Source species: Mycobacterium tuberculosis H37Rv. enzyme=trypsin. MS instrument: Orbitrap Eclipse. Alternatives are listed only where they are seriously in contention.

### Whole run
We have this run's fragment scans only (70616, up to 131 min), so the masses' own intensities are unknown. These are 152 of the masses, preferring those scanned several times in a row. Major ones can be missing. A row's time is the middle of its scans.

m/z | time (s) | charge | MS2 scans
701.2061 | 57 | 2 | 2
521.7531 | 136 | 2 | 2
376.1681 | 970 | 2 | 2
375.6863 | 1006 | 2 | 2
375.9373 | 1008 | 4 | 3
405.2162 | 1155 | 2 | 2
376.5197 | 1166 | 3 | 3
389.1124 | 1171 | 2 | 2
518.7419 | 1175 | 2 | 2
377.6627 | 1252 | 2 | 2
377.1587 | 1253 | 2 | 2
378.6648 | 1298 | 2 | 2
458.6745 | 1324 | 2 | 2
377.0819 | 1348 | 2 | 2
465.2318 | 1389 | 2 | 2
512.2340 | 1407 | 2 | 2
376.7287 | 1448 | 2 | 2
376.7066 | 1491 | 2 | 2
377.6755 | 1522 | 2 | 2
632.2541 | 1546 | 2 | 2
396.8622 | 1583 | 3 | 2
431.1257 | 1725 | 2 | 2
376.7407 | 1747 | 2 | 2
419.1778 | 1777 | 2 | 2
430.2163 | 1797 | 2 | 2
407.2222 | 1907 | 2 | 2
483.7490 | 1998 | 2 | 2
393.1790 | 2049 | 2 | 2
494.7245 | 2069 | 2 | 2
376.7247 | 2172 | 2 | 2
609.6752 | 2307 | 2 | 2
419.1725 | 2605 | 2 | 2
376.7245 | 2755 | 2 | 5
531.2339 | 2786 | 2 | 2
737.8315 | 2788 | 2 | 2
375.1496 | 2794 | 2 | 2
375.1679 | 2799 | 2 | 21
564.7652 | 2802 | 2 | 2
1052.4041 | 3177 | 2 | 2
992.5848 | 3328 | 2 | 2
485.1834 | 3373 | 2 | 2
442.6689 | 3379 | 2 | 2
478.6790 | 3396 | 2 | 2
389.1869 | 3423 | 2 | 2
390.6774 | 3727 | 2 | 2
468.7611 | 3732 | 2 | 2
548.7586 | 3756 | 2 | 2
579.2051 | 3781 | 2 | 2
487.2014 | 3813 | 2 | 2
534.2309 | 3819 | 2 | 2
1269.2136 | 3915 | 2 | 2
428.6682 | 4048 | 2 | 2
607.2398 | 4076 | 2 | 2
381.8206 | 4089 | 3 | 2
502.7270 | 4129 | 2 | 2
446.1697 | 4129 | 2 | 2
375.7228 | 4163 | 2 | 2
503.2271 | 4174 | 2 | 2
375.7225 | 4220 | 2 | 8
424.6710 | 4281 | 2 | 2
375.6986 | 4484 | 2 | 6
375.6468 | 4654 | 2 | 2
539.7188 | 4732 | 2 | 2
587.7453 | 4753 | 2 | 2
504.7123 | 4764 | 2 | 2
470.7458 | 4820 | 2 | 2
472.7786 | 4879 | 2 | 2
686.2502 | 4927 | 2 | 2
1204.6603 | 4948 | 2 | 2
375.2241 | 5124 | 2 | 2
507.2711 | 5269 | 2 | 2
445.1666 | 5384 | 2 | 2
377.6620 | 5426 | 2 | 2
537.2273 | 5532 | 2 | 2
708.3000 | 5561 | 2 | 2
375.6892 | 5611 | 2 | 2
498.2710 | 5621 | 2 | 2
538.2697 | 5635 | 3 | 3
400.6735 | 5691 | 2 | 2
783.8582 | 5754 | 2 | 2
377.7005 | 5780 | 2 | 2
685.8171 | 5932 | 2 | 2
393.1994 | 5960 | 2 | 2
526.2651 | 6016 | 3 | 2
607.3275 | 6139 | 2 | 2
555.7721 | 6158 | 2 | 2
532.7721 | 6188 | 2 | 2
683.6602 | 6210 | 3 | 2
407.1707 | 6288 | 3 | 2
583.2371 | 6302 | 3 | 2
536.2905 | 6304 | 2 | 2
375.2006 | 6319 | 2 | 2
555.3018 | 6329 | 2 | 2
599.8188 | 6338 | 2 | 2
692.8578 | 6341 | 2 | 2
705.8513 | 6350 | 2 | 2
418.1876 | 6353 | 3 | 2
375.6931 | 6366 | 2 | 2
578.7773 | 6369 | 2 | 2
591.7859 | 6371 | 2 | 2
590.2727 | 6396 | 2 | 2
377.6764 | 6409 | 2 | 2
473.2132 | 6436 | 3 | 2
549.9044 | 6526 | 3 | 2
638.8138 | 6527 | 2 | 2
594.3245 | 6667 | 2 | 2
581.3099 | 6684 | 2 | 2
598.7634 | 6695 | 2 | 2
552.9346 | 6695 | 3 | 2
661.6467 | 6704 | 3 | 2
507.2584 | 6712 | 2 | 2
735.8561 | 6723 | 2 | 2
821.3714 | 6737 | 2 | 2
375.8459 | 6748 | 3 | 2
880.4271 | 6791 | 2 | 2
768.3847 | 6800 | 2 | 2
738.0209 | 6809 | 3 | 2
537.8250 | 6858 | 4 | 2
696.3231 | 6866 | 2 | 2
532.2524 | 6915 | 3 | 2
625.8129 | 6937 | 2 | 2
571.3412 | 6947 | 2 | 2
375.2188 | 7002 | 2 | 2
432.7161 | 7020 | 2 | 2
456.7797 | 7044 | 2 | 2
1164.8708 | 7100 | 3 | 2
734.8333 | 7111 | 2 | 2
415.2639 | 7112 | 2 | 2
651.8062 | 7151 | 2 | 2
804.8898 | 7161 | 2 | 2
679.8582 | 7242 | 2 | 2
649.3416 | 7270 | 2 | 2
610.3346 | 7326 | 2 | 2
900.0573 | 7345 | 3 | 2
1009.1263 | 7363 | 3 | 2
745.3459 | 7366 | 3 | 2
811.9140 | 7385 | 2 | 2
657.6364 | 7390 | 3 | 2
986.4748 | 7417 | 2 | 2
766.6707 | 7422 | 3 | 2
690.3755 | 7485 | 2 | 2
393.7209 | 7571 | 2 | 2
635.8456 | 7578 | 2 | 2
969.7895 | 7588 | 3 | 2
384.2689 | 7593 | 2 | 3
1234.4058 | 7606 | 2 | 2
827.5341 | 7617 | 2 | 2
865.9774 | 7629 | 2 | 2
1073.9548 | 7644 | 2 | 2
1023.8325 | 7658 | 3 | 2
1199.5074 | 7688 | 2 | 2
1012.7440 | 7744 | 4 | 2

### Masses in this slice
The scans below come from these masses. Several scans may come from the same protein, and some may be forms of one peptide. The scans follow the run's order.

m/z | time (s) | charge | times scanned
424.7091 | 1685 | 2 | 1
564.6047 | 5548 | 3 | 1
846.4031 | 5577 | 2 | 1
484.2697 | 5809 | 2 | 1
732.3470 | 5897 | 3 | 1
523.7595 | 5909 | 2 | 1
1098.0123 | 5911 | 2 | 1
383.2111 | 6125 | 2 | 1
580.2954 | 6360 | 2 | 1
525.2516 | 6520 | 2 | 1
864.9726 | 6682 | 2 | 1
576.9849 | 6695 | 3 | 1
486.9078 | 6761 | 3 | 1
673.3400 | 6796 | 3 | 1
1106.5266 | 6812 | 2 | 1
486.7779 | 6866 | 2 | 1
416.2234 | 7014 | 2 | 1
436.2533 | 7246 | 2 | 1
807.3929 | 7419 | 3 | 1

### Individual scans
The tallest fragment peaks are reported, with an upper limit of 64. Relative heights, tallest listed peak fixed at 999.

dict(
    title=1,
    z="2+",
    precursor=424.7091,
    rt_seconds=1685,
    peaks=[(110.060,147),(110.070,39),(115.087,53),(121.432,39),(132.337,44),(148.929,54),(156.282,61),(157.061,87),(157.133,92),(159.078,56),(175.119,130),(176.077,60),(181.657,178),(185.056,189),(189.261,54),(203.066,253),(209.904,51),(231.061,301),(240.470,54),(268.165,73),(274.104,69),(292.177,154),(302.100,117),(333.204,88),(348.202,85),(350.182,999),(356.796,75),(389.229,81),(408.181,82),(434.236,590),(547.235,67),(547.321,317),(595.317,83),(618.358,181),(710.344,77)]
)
Peak labels: y1 +R at 175.119, y4 +STA at 434.236, y5 +L at 547.321, y6 +A at 618.358, b2 +DD at 231.061, b3 +A at 302.100, a2 at 203.066, a3 at 274.104
Possible identities:
#1 DDALSTAR, very strong, 98%
From: Phosphomethylpyrimidine synthase (thiC, P9WG79)

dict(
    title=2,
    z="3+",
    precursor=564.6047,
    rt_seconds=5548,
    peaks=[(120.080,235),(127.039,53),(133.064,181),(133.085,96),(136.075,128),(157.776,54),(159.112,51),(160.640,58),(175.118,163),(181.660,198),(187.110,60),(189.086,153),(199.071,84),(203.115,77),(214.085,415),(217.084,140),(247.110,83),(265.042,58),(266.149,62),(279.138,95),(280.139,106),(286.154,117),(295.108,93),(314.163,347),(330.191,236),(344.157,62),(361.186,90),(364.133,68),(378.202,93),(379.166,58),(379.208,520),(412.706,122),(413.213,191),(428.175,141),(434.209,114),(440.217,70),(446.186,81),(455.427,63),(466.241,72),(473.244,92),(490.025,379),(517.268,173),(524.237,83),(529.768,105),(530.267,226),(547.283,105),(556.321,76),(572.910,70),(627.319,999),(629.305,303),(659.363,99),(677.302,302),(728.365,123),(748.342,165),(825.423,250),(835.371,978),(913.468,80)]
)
Peak labels: y1 +R at 175.118, y5 at 473.244, y6 +G at 530.267, y7 +P at 627.319, y7^2 at 314.163, y8 +T at 728.365, b2 +SE at 217.084, b4 +QT at 446.186, y9-H2O^2 at 412.706, b2-H2O at 199.071, b4-H2O at 428.175, a2 at 189.086, int. GANT at 344.157, int. TIY at 378.202, Y immonium at 136.075
Possible identities:
#1 SEQTIYGANTPGGSGPR, strong, 90%
From: 3-methyl-2-oxobutanoate hydroxymethyltransferase (panB, P9WIL7)

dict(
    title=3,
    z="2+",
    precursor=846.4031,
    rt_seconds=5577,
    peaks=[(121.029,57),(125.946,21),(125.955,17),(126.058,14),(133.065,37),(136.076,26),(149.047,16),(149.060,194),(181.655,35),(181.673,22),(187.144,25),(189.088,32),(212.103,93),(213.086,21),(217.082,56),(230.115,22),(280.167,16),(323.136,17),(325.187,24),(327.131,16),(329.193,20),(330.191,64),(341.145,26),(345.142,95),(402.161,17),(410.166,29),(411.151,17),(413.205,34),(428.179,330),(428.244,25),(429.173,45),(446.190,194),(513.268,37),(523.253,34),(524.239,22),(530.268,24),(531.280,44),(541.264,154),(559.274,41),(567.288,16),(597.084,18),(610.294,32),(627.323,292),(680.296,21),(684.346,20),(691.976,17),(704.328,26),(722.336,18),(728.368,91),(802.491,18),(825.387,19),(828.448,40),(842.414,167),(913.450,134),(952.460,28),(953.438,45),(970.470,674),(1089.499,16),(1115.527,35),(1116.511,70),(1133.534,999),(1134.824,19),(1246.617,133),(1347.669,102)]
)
Same neutral mass as scan 2, in a different charge state and at about the same time. Recurring here: scan 2's b2, b4, y6, y7 and y8.
Peak labels: y3 +GPR at 329.193, y6 +GGS at 530.268, y7 +P at 627.323, y8 +T at 728.368, y9 +N at 842.414, y10 +A at 913.450, y11 +G at 970.470, y12 +Y at 1133.534, y13 +I at 1246.617, y14 +T at 1347.669, b2 +SE at 217.082, b3 +Q at 345.142, b4 +T at 446.190, b5 +I at 559.274, b6 +Y at 722.336, y7-NH3 at 610.294, y9-NH3 at 825.387, y11-H2O at 952.460, y11-NH3 at 953.438, y12-H2O at 1115.527, y12-NH3 at 1116.511, b3-H2O at 327.131, b4-H2O at 428.179, b5-H2O at 541.264, b6-H2O at 704.328, a2 at 189.088, a5 at 531.280, int. PGG at 212.103, int. QT at 230.115, Y immonium at 136.076
Possible identities:
#1 SEQTIYGANTPGGSGPR, very strong, 99%
From: 3-methyl-2-oxobutanoate hydroxymethyltransferase (panB, P9WIL7)

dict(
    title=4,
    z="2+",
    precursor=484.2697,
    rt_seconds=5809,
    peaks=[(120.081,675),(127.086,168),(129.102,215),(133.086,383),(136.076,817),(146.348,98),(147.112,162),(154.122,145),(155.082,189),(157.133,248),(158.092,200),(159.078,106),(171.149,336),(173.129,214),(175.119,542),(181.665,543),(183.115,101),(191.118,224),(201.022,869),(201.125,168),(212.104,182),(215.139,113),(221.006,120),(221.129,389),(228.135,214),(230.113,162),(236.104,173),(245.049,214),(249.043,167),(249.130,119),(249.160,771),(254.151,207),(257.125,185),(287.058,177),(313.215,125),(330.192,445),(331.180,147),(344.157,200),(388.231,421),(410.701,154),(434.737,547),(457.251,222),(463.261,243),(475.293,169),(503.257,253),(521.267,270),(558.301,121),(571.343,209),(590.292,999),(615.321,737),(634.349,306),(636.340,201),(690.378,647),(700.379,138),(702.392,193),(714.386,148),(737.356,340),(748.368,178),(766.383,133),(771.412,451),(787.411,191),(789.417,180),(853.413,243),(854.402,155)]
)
Peak labels: y1 +R at 175.119, y5 at 457.251, y6 +T at 558.301, y7 +G at 615.321, y8 +V at 714.386, y9 +G at 771.412, y10^2 +P at 434.737, b3 +VPG at 254.151, y1-NH3 at 158.092
Possible identities:
#1 VPGVGTGAPGR, very strong, 99%
From: Uncharacterized protein Rv2850c (Rv2850c, P9WPR3)
Looks chimeric with: GATFSDAAAR (2+), giving b3 at 230.113, y4 at 388.231, y5 at 503.257, y6 at 590.292, y7 at 737.356

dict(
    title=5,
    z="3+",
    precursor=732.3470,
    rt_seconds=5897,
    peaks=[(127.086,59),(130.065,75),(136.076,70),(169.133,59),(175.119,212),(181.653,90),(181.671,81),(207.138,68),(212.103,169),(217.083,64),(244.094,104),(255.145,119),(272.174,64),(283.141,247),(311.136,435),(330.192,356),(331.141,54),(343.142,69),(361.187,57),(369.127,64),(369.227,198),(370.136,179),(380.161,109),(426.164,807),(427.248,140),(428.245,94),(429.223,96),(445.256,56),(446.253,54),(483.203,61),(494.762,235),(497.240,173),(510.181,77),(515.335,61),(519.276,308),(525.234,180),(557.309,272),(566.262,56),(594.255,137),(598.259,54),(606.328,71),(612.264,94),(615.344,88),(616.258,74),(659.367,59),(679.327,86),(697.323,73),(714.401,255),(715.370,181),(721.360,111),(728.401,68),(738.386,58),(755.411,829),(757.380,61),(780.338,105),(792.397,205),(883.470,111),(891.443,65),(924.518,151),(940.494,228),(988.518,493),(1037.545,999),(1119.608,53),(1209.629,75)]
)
Peak labels: y1 +R at 175.119, y3 +AD at 361.187, y5 +PV at 557.309, y7 +PT at 755.411, y9 +GA at 883.470, y10 +G at 940.494, y11 +P at 1037.545, y11^2 at 519.276, y13 +TA at 1209.629, y16^2 +WGM at 792.397, b3 +[Gln->pyro-Glu]-QAQ at 311.136, b4 +D at 426.164, b5 +V at 525.234, b6 +S at 612.264, y7-NH3 at 738.386, b6-H2O at 594.255, b7-H2O at 780.338, a3 at 283.141, a5 at 497.240, int. PGG at 212.103, int. QD at 244.094, int. SWG at 331.141
Possible identities:
#1 [Gln->pyro-Glu]-QAQDVSWGMTAPGGAPTPVADR, very strong, 99%
From: Conserved protein (Rv0831c, O53842)

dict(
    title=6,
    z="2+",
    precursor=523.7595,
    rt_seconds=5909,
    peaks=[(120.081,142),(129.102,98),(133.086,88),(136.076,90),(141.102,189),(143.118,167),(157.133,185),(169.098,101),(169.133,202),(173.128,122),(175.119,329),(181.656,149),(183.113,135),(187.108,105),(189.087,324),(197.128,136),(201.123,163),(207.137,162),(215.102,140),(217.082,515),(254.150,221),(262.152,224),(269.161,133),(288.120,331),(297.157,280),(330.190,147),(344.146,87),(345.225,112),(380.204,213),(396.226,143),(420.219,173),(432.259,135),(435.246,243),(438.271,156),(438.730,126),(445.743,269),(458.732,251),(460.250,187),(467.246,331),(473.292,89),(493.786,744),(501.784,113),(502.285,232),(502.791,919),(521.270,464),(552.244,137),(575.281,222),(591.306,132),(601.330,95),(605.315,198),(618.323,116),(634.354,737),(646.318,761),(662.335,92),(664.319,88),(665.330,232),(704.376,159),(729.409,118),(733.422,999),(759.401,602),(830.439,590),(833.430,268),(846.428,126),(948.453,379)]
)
Peak labels: y1 +R at 175.119, y3 +VA at 345.225, y4 +D at 460.250, y5 +D at 575.281, y6 +A at 646.318, y7 +L at 759.401, y7^2 at 380.204, y8 +A at 830.439, b2 +SE at 217.082, b3 +A at 288.120, a2 at 189.087
Possible identities:
#1 SEALADDVAR, very strong, 99%
From: Isoniazid-induced protein IniA (iniA, P9WJ99)

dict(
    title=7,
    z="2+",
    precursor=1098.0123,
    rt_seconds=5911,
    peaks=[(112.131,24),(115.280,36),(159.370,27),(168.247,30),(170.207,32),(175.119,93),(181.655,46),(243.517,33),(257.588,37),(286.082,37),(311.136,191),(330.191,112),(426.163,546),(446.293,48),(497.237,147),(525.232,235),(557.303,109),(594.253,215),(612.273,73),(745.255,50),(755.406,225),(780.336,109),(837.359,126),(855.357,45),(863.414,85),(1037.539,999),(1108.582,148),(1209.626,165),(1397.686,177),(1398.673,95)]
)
The same neutral mass as scan 5, at another charge and at about the same time. Recurring here: scan 5's b3, b4, b5, y1, y5, y7, y11 and y13.
Peak labels: y1 +R at 175.119, y5 at 557.303, y7 +PT at 755.406, y11 at 1037.539, y12 +A at 1108.582, y13 +T at 1209.626, y15 +GM at 1397.686, b3 +[Gln->pyro-Glu]-QAQ at 311.136, b4 +D at 426.163, b5 +V at 525.232, b8 +SWG at 855.357, b6-H2O at 594.253, b7-H2O at 780.336, b8-H2O at 837.359, a5 at 497.237
Possible identities:
#1 [Gln->pyro-Glu]-QAQDVSWGMTAPGGAPTPVADR, very strong, 99%
From: Conserved protein (Rv0831c, O53842)

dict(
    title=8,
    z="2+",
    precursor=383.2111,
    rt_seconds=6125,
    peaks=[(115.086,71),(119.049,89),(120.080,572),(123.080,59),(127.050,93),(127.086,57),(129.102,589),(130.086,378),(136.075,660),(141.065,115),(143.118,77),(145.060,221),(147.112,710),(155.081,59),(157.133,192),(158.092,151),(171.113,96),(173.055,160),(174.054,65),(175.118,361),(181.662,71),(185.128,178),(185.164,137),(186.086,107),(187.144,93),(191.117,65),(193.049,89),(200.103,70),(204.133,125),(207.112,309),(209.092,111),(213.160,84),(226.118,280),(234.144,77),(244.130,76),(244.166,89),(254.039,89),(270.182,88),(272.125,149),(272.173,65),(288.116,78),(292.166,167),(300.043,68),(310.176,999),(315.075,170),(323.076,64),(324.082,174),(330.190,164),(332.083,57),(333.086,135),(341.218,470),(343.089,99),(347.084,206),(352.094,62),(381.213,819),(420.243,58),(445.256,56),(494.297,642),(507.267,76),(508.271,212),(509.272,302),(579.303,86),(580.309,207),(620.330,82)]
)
Peak labels: y1 +K at 147.112, y2 +Y at 310.176, y3 +A at 381.213, y4 +I at 494.297, b2 +DG at 173.055, b3 +V at 272.125, y1-H2O at 129.102, y1-NH3 at 130.086, y2-H2O at 292.166, a2 at 145.060, a3 at 244.130, int. GVI at 270.182, int. GVIA at 341.218, Y immonium at 136.075
Possible identities:
#1 DGVIAYK, very strong, 99%
From: Phosphomethylpyrimidine synthase (thiC, P9WG79)

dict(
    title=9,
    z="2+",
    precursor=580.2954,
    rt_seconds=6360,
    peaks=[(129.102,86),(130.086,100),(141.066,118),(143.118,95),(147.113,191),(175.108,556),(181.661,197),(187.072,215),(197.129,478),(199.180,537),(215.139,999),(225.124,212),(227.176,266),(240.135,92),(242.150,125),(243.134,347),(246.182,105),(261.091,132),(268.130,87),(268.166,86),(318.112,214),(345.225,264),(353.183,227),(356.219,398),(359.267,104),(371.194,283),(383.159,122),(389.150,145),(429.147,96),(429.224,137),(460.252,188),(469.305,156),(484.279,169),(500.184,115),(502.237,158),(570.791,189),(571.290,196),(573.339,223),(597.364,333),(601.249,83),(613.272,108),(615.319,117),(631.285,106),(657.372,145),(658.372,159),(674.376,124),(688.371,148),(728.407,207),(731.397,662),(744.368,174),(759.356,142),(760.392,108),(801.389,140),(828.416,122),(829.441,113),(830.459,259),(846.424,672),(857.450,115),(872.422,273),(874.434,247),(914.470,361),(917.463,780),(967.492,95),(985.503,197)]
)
Peak labels: y1 +K at 147.113, y2 +V at 246.182, y3 +L at 359.267, y6 +GEE at 674.376, y7 +G at 731.397, y8 +D at 846.424, y9 +A at 917.463, b2 +EL at 243.134, y1-H2O at 129.102, y1-NH3 at 130.086, y8-H2O at 828.416, b2-H2O at 225.124, a2 at 215.139, precursor-H2O^2 at 571.290
Possible identities:
#1 ELADGGEELVK, very strong, 99%
From: Uncharacterized ABC transporter ATP-binding protein Rv2564 (Rv2564, P9WQI5) (or a close relative)

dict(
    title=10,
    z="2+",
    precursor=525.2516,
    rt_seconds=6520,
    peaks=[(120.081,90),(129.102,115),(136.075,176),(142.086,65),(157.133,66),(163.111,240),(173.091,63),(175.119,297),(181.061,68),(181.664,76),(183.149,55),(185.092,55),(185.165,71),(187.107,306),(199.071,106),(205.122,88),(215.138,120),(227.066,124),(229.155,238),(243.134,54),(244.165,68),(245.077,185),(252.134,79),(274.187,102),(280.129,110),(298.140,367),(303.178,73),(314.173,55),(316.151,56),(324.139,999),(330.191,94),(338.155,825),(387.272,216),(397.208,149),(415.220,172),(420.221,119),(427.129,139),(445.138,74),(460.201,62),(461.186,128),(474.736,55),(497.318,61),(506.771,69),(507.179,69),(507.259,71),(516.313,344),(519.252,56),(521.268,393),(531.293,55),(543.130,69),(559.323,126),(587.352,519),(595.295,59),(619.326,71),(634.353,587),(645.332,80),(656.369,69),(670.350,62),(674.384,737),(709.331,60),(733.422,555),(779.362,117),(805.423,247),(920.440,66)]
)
Peak labels: y1 +R at 175.119, y2 +V at 274.187, y3 +L at 387.272, y4 +E at 516.313, y5 +A at 587.352, y6 +S at 674.384, y7 +M at 805.423, b2 +ED at 245.077, y6-H2O at 656.369, b2-H2O at 227.066, b4-H2O at 445.138, int. AEL at 314.173
Possible identities:
#1 EDMSAELVR, very strong, 99%
From: Phosphomethylpyrimidine synthase (thiC, P9WG79)

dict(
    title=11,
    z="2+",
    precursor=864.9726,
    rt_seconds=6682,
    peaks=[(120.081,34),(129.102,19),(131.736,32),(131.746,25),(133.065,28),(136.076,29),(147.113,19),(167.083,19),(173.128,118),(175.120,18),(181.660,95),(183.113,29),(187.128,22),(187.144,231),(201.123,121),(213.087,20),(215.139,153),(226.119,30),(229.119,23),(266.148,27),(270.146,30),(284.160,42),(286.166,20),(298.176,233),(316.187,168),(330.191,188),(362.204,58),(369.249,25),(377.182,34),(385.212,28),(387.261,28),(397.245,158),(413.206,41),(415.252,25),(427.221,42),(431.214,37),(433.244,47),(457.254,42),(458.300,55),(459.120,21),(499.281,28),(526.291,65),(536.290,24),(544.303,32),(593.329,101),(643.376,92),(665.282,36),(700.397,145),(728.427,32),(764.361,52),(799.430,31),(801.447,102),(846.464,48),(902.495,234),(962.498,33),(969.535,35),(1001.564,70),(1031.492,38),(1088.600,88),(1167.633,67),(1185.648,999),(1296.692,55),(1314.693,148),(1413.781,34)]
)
Peak labels: y1 +K at 147.113, y4 +GSA at 362.204, y5 +A at 433.244, y7 +PI at 643.376, y8 +G at 700.397, y9 +T at 801.447, y10 +T at 902.495, y11 +V at 1001.564, y12 +S at 1088.600, y13 +P at 1185.648, y13^2 at 593.329, y14 +E at 1314.693, b2 +TI at 215.139, b3 +T at 316.187, b4 +V at 415.252, b5 +E at 544.303, b13 at 1296.692, y1-H2O at 129.102, y2-NH3 at 201.123, y12-NH3^2 at 536.290, y13-H2O at 1167.633, b3-H2O at 298.176, b4-H2O at 397.245, b5-H2O at 526.291, a2 at 187.144, a4 at 387.261, int. VE at 229.119, int. PSV-H2O at 266.148, int. PSV at 284.160, int. PSVT at 385.212, int. VEPS at 413.206, int. TVEP at 427.221
Possible identities:
#1 TITVEPSVTTGPIAGSAK, very strong, 99%
From: Phosphomethylpyrimidine synthase (thiC, P9WG79)

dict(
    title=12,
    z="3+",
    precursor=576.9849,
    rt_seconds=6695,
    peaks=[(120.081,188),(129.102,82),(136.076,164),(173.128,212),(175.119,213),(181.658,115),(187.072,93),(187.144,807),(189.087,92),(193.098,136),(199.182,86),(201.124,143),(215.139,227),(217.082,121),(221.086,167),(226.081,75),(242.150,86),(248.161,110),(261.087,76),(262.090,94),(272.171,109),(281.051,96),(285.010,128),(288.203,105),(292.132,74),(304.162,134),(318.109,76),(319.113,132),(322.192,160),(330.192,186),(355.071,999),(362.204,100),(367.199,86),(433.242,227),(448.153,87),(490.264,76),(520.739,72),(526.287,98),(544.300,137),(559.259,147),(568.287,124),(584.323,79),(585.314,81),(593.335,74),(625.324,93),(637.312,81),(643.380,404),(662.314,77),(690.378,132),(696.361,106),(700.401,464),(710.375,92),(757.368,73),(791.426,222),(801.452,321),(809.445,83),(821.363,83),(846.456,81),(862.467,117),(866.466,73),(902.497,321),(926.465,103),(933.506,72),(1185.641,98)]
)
Same neutral mass as scan 11, in a different charge state and at about the same time. The peaks in common include scan 11's y4, y5, y7, y8, y9, y10, y13 and y13^2.
Peak labels: y4 at 362.204, y5 +A at 433.242, y7 +PI at 643.380, y7^2 at 322.192, y8 +G at 700.401, y9 +T at 801.452, y10 +T at 902.497, y13 +PSV at 1185.641, y13^2 at 593.335, b2 +TI at 215.139, b5 +TVE at 544.300, y1-H2O at 129.102, y2-NH3 at 201.124, y13-H2O^2 at 584.323, b5-H2O at 526.287, b7-H2O at 710.375, b8-H2O at 809.445, a2 at 187.144, int. IAG at 242.150
Possible identities:
#1 TITVEPSVTTGPIAGSAK, strong, 90%
From: Phosphomethylpyrimidine synthase (thiC, P9WG79)

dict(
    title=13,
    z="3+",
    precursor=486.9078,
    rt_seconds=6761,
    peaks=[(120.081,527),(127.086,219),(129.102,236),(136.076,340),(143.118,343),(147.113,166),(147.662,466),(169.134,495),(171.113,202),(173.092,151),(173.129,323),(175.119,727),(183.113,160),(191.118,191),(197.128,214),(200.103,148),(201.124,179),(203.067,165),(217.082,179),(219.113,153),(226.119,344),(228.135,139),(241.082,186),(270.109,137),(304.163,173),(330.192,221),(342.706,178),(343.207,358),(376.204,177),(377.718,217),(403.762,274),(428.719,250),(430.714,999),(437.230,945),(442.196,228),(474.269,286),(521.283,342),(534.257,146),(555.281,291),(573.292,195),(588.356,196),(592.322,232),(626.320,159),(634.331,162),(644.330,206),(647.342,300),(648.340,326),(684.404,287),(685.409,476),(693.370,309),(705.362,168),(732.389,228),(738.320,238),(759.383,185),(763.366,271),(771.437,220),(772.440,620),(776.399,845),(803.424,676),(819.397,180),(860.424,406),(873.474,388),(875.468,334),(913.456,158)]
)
Peak labels: y1 +R at 175.119, y4 +QAF at 521.283, y5 +A at 592.322, y6 +T at 693.370, y7^2 +Y at 428.719, y8 +G at 913.456, b2 +SD at 203.067, F immonium at 120.081, Y immonium at 136.076
Possible identities:
#1 SDATAVGYTAQAFR via the M+1 peak, strong, 90%
From: Uncharacterized ABC transporter ATP-binding protein Rv2564 (Rv2564, P9WQI5)

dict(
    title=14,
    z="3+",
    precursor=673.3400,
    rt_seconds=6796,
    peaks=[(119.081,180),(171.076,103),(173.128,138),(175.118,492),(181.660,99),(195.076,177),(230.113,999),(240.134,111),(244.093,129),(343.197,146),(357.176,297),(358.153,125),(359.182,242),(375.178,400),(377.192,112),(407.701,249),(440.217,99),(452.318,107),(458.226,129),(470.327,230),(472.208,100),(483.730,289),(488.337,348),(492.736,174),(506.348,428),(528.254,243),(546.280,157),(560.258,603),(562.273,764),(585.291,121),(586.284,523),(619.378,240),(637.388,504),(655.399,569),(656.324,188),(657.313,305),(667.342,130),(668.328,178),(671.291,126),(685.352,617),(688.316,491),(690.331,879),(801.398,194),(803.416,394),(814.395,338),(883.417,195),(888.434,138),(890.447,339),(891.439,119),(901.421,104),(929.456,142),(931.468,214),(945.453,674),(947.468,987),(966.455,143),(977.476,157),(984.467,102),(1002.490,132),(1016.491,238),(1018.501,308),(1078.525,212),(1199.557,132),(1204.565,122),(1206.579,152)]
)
Peak labels: y6 at 690.331, y7 +I at 803.416, y8 +S at 890.447, y9 +S at 977.476, y10 +T at 1078.525, y13^2 +SAV at 668.328, y3-H2O at 343.197, y16-H2O^2 at 801.398, precursor-H2O^3 at 667.342
Possible identities:
#1 VNANIGNSAVTSSIAEEVDK, strong, 90%
From: Phosphomethylpyrimidine synthase (thiC, P9WG79)

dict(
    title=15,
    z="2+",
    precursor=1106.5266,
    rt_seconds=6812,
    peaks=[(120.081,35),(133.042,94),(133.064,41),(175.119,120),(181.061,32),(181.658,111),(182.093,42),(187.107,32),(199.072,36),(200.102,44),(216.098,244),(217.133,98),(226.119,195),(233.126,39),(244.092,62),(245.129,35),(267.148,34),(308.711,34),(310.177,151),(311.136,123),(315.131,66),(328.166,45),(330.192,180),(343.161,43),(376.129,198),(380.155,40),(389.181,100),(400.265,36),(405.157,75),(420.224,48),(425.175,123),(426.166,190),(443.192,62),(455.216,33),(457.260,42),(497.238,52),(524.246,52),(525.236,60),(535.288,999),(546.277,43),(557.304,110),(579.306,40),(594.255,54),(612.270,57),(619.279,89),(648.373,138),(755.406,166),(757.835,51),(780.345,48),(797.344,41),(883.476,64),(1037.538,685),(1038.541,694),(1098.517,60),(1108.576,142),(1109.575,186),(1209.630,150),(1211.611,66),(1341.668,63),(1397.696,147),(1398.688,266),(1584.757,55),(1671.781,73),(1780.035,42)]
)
Relative to scan 5, the neutral mass is about 17.02 Da heavier. Recurring here: that scan's y1, y5, y7, y9, y11 and y13. Moved by the same mass: scan 5's b4 to 443.192.
Peak labels: y1 +R at 175.119, y5 at 557.304, y7 +PT at 755.406, y9 +GA at 883.476, y11 +PG at 1037.538, y12 +A at 1108.576, y13 +T at 1209.630, y15 +GM at 1397.696, b2 +QA at 200.102, b3 +Q at 328.166, b4 +D at 443.192, y12-NH3^2 at 546.277, b2-H2O at 182.093, b3-NH3 at 311.136, b4-H2O at 425.175, b4-NH3 at 426.166, b5-H2O at 524.246, b5-NH3 at 525.236, b6-NH3 at 612.270, b7-H2O at 797.344, int. APG at 226.119, int. AQD at 315.131, int. QDV at 343.161, y11 isotope at 1038.541, y12 isotope at 1109.575
Possible identities:
#1 QAQDVSWGMTAPGGAPTPVADR, very strong, 99%
From: Conserved protein (Rv0831c, O53842)

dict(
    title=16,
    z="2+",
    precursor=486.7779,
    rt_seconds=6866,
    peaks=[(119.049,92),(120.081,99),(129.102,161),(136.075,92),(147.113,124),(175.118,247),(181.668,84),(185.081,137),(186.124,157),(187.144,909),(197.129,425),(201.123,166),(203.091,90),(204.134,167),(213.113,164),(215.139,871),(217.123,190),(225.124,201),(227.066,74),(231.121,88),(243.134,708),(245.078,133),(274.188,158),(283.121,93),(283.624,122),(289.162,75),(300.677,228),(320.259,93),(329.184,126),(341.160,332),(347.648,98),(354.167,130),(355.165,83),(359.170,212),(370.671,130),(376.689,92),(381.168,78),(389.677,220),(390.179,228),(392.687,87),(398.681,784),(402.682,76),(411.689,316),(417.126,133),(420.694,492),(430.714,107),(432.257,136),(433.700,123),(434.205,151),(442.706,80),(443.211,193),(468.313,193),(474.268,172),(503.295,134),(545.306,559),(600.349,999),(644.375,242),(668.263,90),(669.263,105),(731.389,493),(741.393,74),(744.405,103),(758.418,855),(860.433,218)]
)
Peak labels: y1 +R at 175.118, y2 +V at 274.188, y4 +AE at 474.268, y5 +A at 545.306, y6 +V at 644.375, y7 +N at 758.418, b2 +TL at 215.139, b3 +N at 329.184, y7-NH3 at 741.393, b2-H2O at 197.129, a2 at 187.144
Possible identities:
#1 TLNVAAEVR, very strong, 99%
From: Long-chain-fatty-acid--AMP ligase FadD23 (fadD23, P9WQ47)

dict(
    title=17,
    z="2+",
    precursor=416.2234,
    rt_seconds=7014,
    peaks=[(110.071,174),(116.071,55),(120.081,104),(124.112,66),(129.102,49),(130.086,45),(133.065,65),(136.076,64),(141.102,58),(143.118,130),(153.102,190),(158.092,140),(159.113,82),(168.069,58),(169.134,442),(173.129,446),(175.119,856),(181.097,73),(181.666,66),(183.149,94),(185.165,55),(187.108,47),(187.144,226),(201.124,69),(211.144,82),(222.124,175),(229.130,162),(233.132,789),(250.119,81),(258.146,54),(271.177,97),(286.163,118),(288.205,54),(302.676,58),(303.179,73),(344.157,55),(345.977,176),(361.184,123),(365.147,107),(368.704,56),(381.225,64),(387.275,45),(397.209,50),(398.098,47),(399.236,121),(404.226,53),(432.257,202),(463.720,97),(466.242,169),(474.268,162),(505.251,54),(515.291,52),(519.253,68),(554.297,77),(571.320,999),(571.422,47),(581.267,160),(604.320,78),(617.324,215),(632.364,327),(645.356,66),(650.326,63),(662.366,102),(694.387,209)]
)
Peak labels: y1 +R at 175.119, y3 +AD at 361.184, y4 +L at 474.268, y5 +P at 571.320, y5^2 at 286.163, y1-NH3 at 158.092, y3-NH3 at 344.157, y5-NH3 at 554.297, a2 at 233.132, int. PLAD at 397.209
Possible identities:
#1 M[Oxidation]LPLADR, very strong, 99%
From: Uncharacterized ABC transporter ATP-binding protein Rv2564 (Rv2564, P9WQI5)

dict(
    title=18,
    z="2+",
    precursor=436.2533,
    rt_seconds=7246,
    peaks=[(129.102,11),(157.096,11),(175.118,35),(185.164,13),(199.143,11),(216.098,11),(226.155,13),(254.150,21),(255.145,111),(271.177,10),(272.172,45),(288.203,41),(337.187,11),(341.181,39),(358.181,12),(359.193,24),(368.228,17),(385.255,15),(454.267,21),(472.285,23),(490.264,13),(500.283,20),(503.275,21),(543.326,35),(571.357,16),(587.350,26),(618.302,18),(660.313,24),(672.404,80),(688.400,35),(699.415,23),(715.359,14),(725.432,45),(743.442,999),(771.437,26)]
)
Peak labels: y1 +R at 175.118, y2 +L at 288.203, y3 +P at 385.255, y5 +TG at 543.326, b3 +SGA at 216.098, y2-NH3 at 271.177, y3-NH3 at 368.228
Possible identities:
#1 SGALTGPLR, strong, 90%
From: Holliday junction branch migration complex subunit RuvB (ruvB, P9WGW1)

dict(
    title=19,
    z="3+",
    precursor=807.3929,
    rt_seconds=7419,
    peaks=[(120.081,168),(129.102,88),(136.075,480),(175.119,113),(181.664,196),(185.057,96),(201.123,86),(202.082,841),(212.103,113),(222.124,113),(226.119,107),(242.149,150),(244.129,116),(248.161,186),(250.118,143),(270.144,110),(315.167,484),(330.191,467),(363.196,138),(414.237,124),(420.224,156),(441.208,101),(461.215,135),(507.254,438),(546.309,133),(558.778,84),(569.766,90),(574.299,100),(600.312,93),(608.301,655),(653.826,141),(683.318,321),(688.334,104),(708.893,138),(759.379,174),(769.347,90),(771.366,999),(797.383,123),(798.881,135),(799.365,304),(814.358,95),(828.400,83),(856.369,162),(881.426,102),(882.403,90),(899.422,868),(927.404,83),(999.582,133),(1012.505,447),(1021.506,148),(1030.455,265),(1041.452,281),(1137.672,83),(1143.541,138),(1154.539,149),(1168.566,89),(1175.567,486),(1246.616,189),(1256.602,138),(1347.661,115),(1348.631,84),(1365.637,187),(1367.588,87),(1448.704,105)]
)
Peak labels: y1 +R at 175.119, y3 +ST at 363.196, y4 +G at 420.224, y5 +S at 507.254, y6 +T at 608.301, y7 +Y at 771.366, y8 +Q at 899.422, y9 +L at 1012.505, y10 +Y at 1175.567, y11 +A at 1246.616, y12 +T at 1347.661, y13 +T at 1448.704, b2 +SN at 202.082, b3 +I at 315.167, b4 +V at 414.237, y8-H2O at 881.426, y8-NH3 at 882.403, y8-H2O^2 at 441.208, b2-NH3 at 185.057, int. SL at 201.123, int. LQ at 242.149, Y immonium at 136.075
Possible identities:
#1 SNIVDDSLQTTAYLQYTSGSTR, very strong, 99%
From: Long-chain-fatty-acid--AMP ligase FadD23 (fadD23, P9WQ47)

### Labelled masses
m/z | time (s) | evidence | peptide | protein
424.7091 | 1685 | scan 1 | DDALSTAR | thiC
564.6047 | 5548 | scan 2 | SEQTIYGANTPGGSGPR | panB
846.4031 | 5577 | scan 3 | SEQTIYGANTPGGSGPR | panB
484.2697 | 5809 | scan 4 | VPGVGTGAPGR | Rv2850c
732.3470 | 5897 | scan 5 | [Gln->pyro-Glu]-QAQDVSWGMTAPGGAPTPVADR | Conserved protein (O53842)
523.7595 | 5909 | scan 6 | SEALADDVAR | iniA
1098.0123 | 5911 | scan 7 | [Gln->pyro-Glu]-QAQDVSWGMTAPGGAPTPVADR | Conserved protein (O53842)
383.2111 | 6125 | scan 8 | DGVIAYK | thiC
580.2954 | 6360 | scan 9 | ELADGGEELVK | Rv2564 (or a close relative)
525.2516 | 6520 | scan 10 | EDMSAELVR | thiC
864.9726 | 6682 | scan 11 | TITVEPSVTTGPIAGSAK | thiC
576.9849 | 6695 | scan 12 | TITVEPSVTTGPIAGSAK | thiC
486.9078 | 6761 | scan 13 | SDATAVGYTAQAFR via the M+1 peak | Rv2564
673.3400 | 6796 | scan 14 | VNANIGNSAVTSSIAEEVDK | thiC
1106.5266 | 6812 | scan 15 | QAQDVSWGMTAPGGAPTPVADR | Conserved protein (O53842)
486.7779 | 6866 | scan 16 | TLNVAAEVR | fadD23
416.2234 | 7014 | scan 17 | M[Oxidation]LPLADR | Rv2564
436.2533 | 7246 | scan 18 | SGALTGPLR | ruvB
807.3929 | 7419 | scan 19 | SNIVDDSLQTTAYLQYTSGSTR | fadD23

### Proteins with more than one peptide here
- Scans 1, 8, 10, 11, 12 and 14: 5 peptides of Phosphomethylpyrimidine synthase (thiC, P9WG79). These scans cover residues 2-19, 103-111, 143-162, 419-425 and 444-451 of its 547 residues.
- Scans 9, 13 and 17: 3 peptides of Uncharacterized ABC transporter ATP-binding protein Rv2564 (Rv2564, P9WQI5). These scans cover residues 205-211, 260-270 and 297-310 of its 330 residues. 1 of the peptides could also come from a close relative.
- Scans 16 and 19: 2 peptides of Long-chain-fatty-acid--AMP ligase FadD23 (fadD23, P9WQ47). These scans cover residues 48-56 and 155-176 of its 584 residues.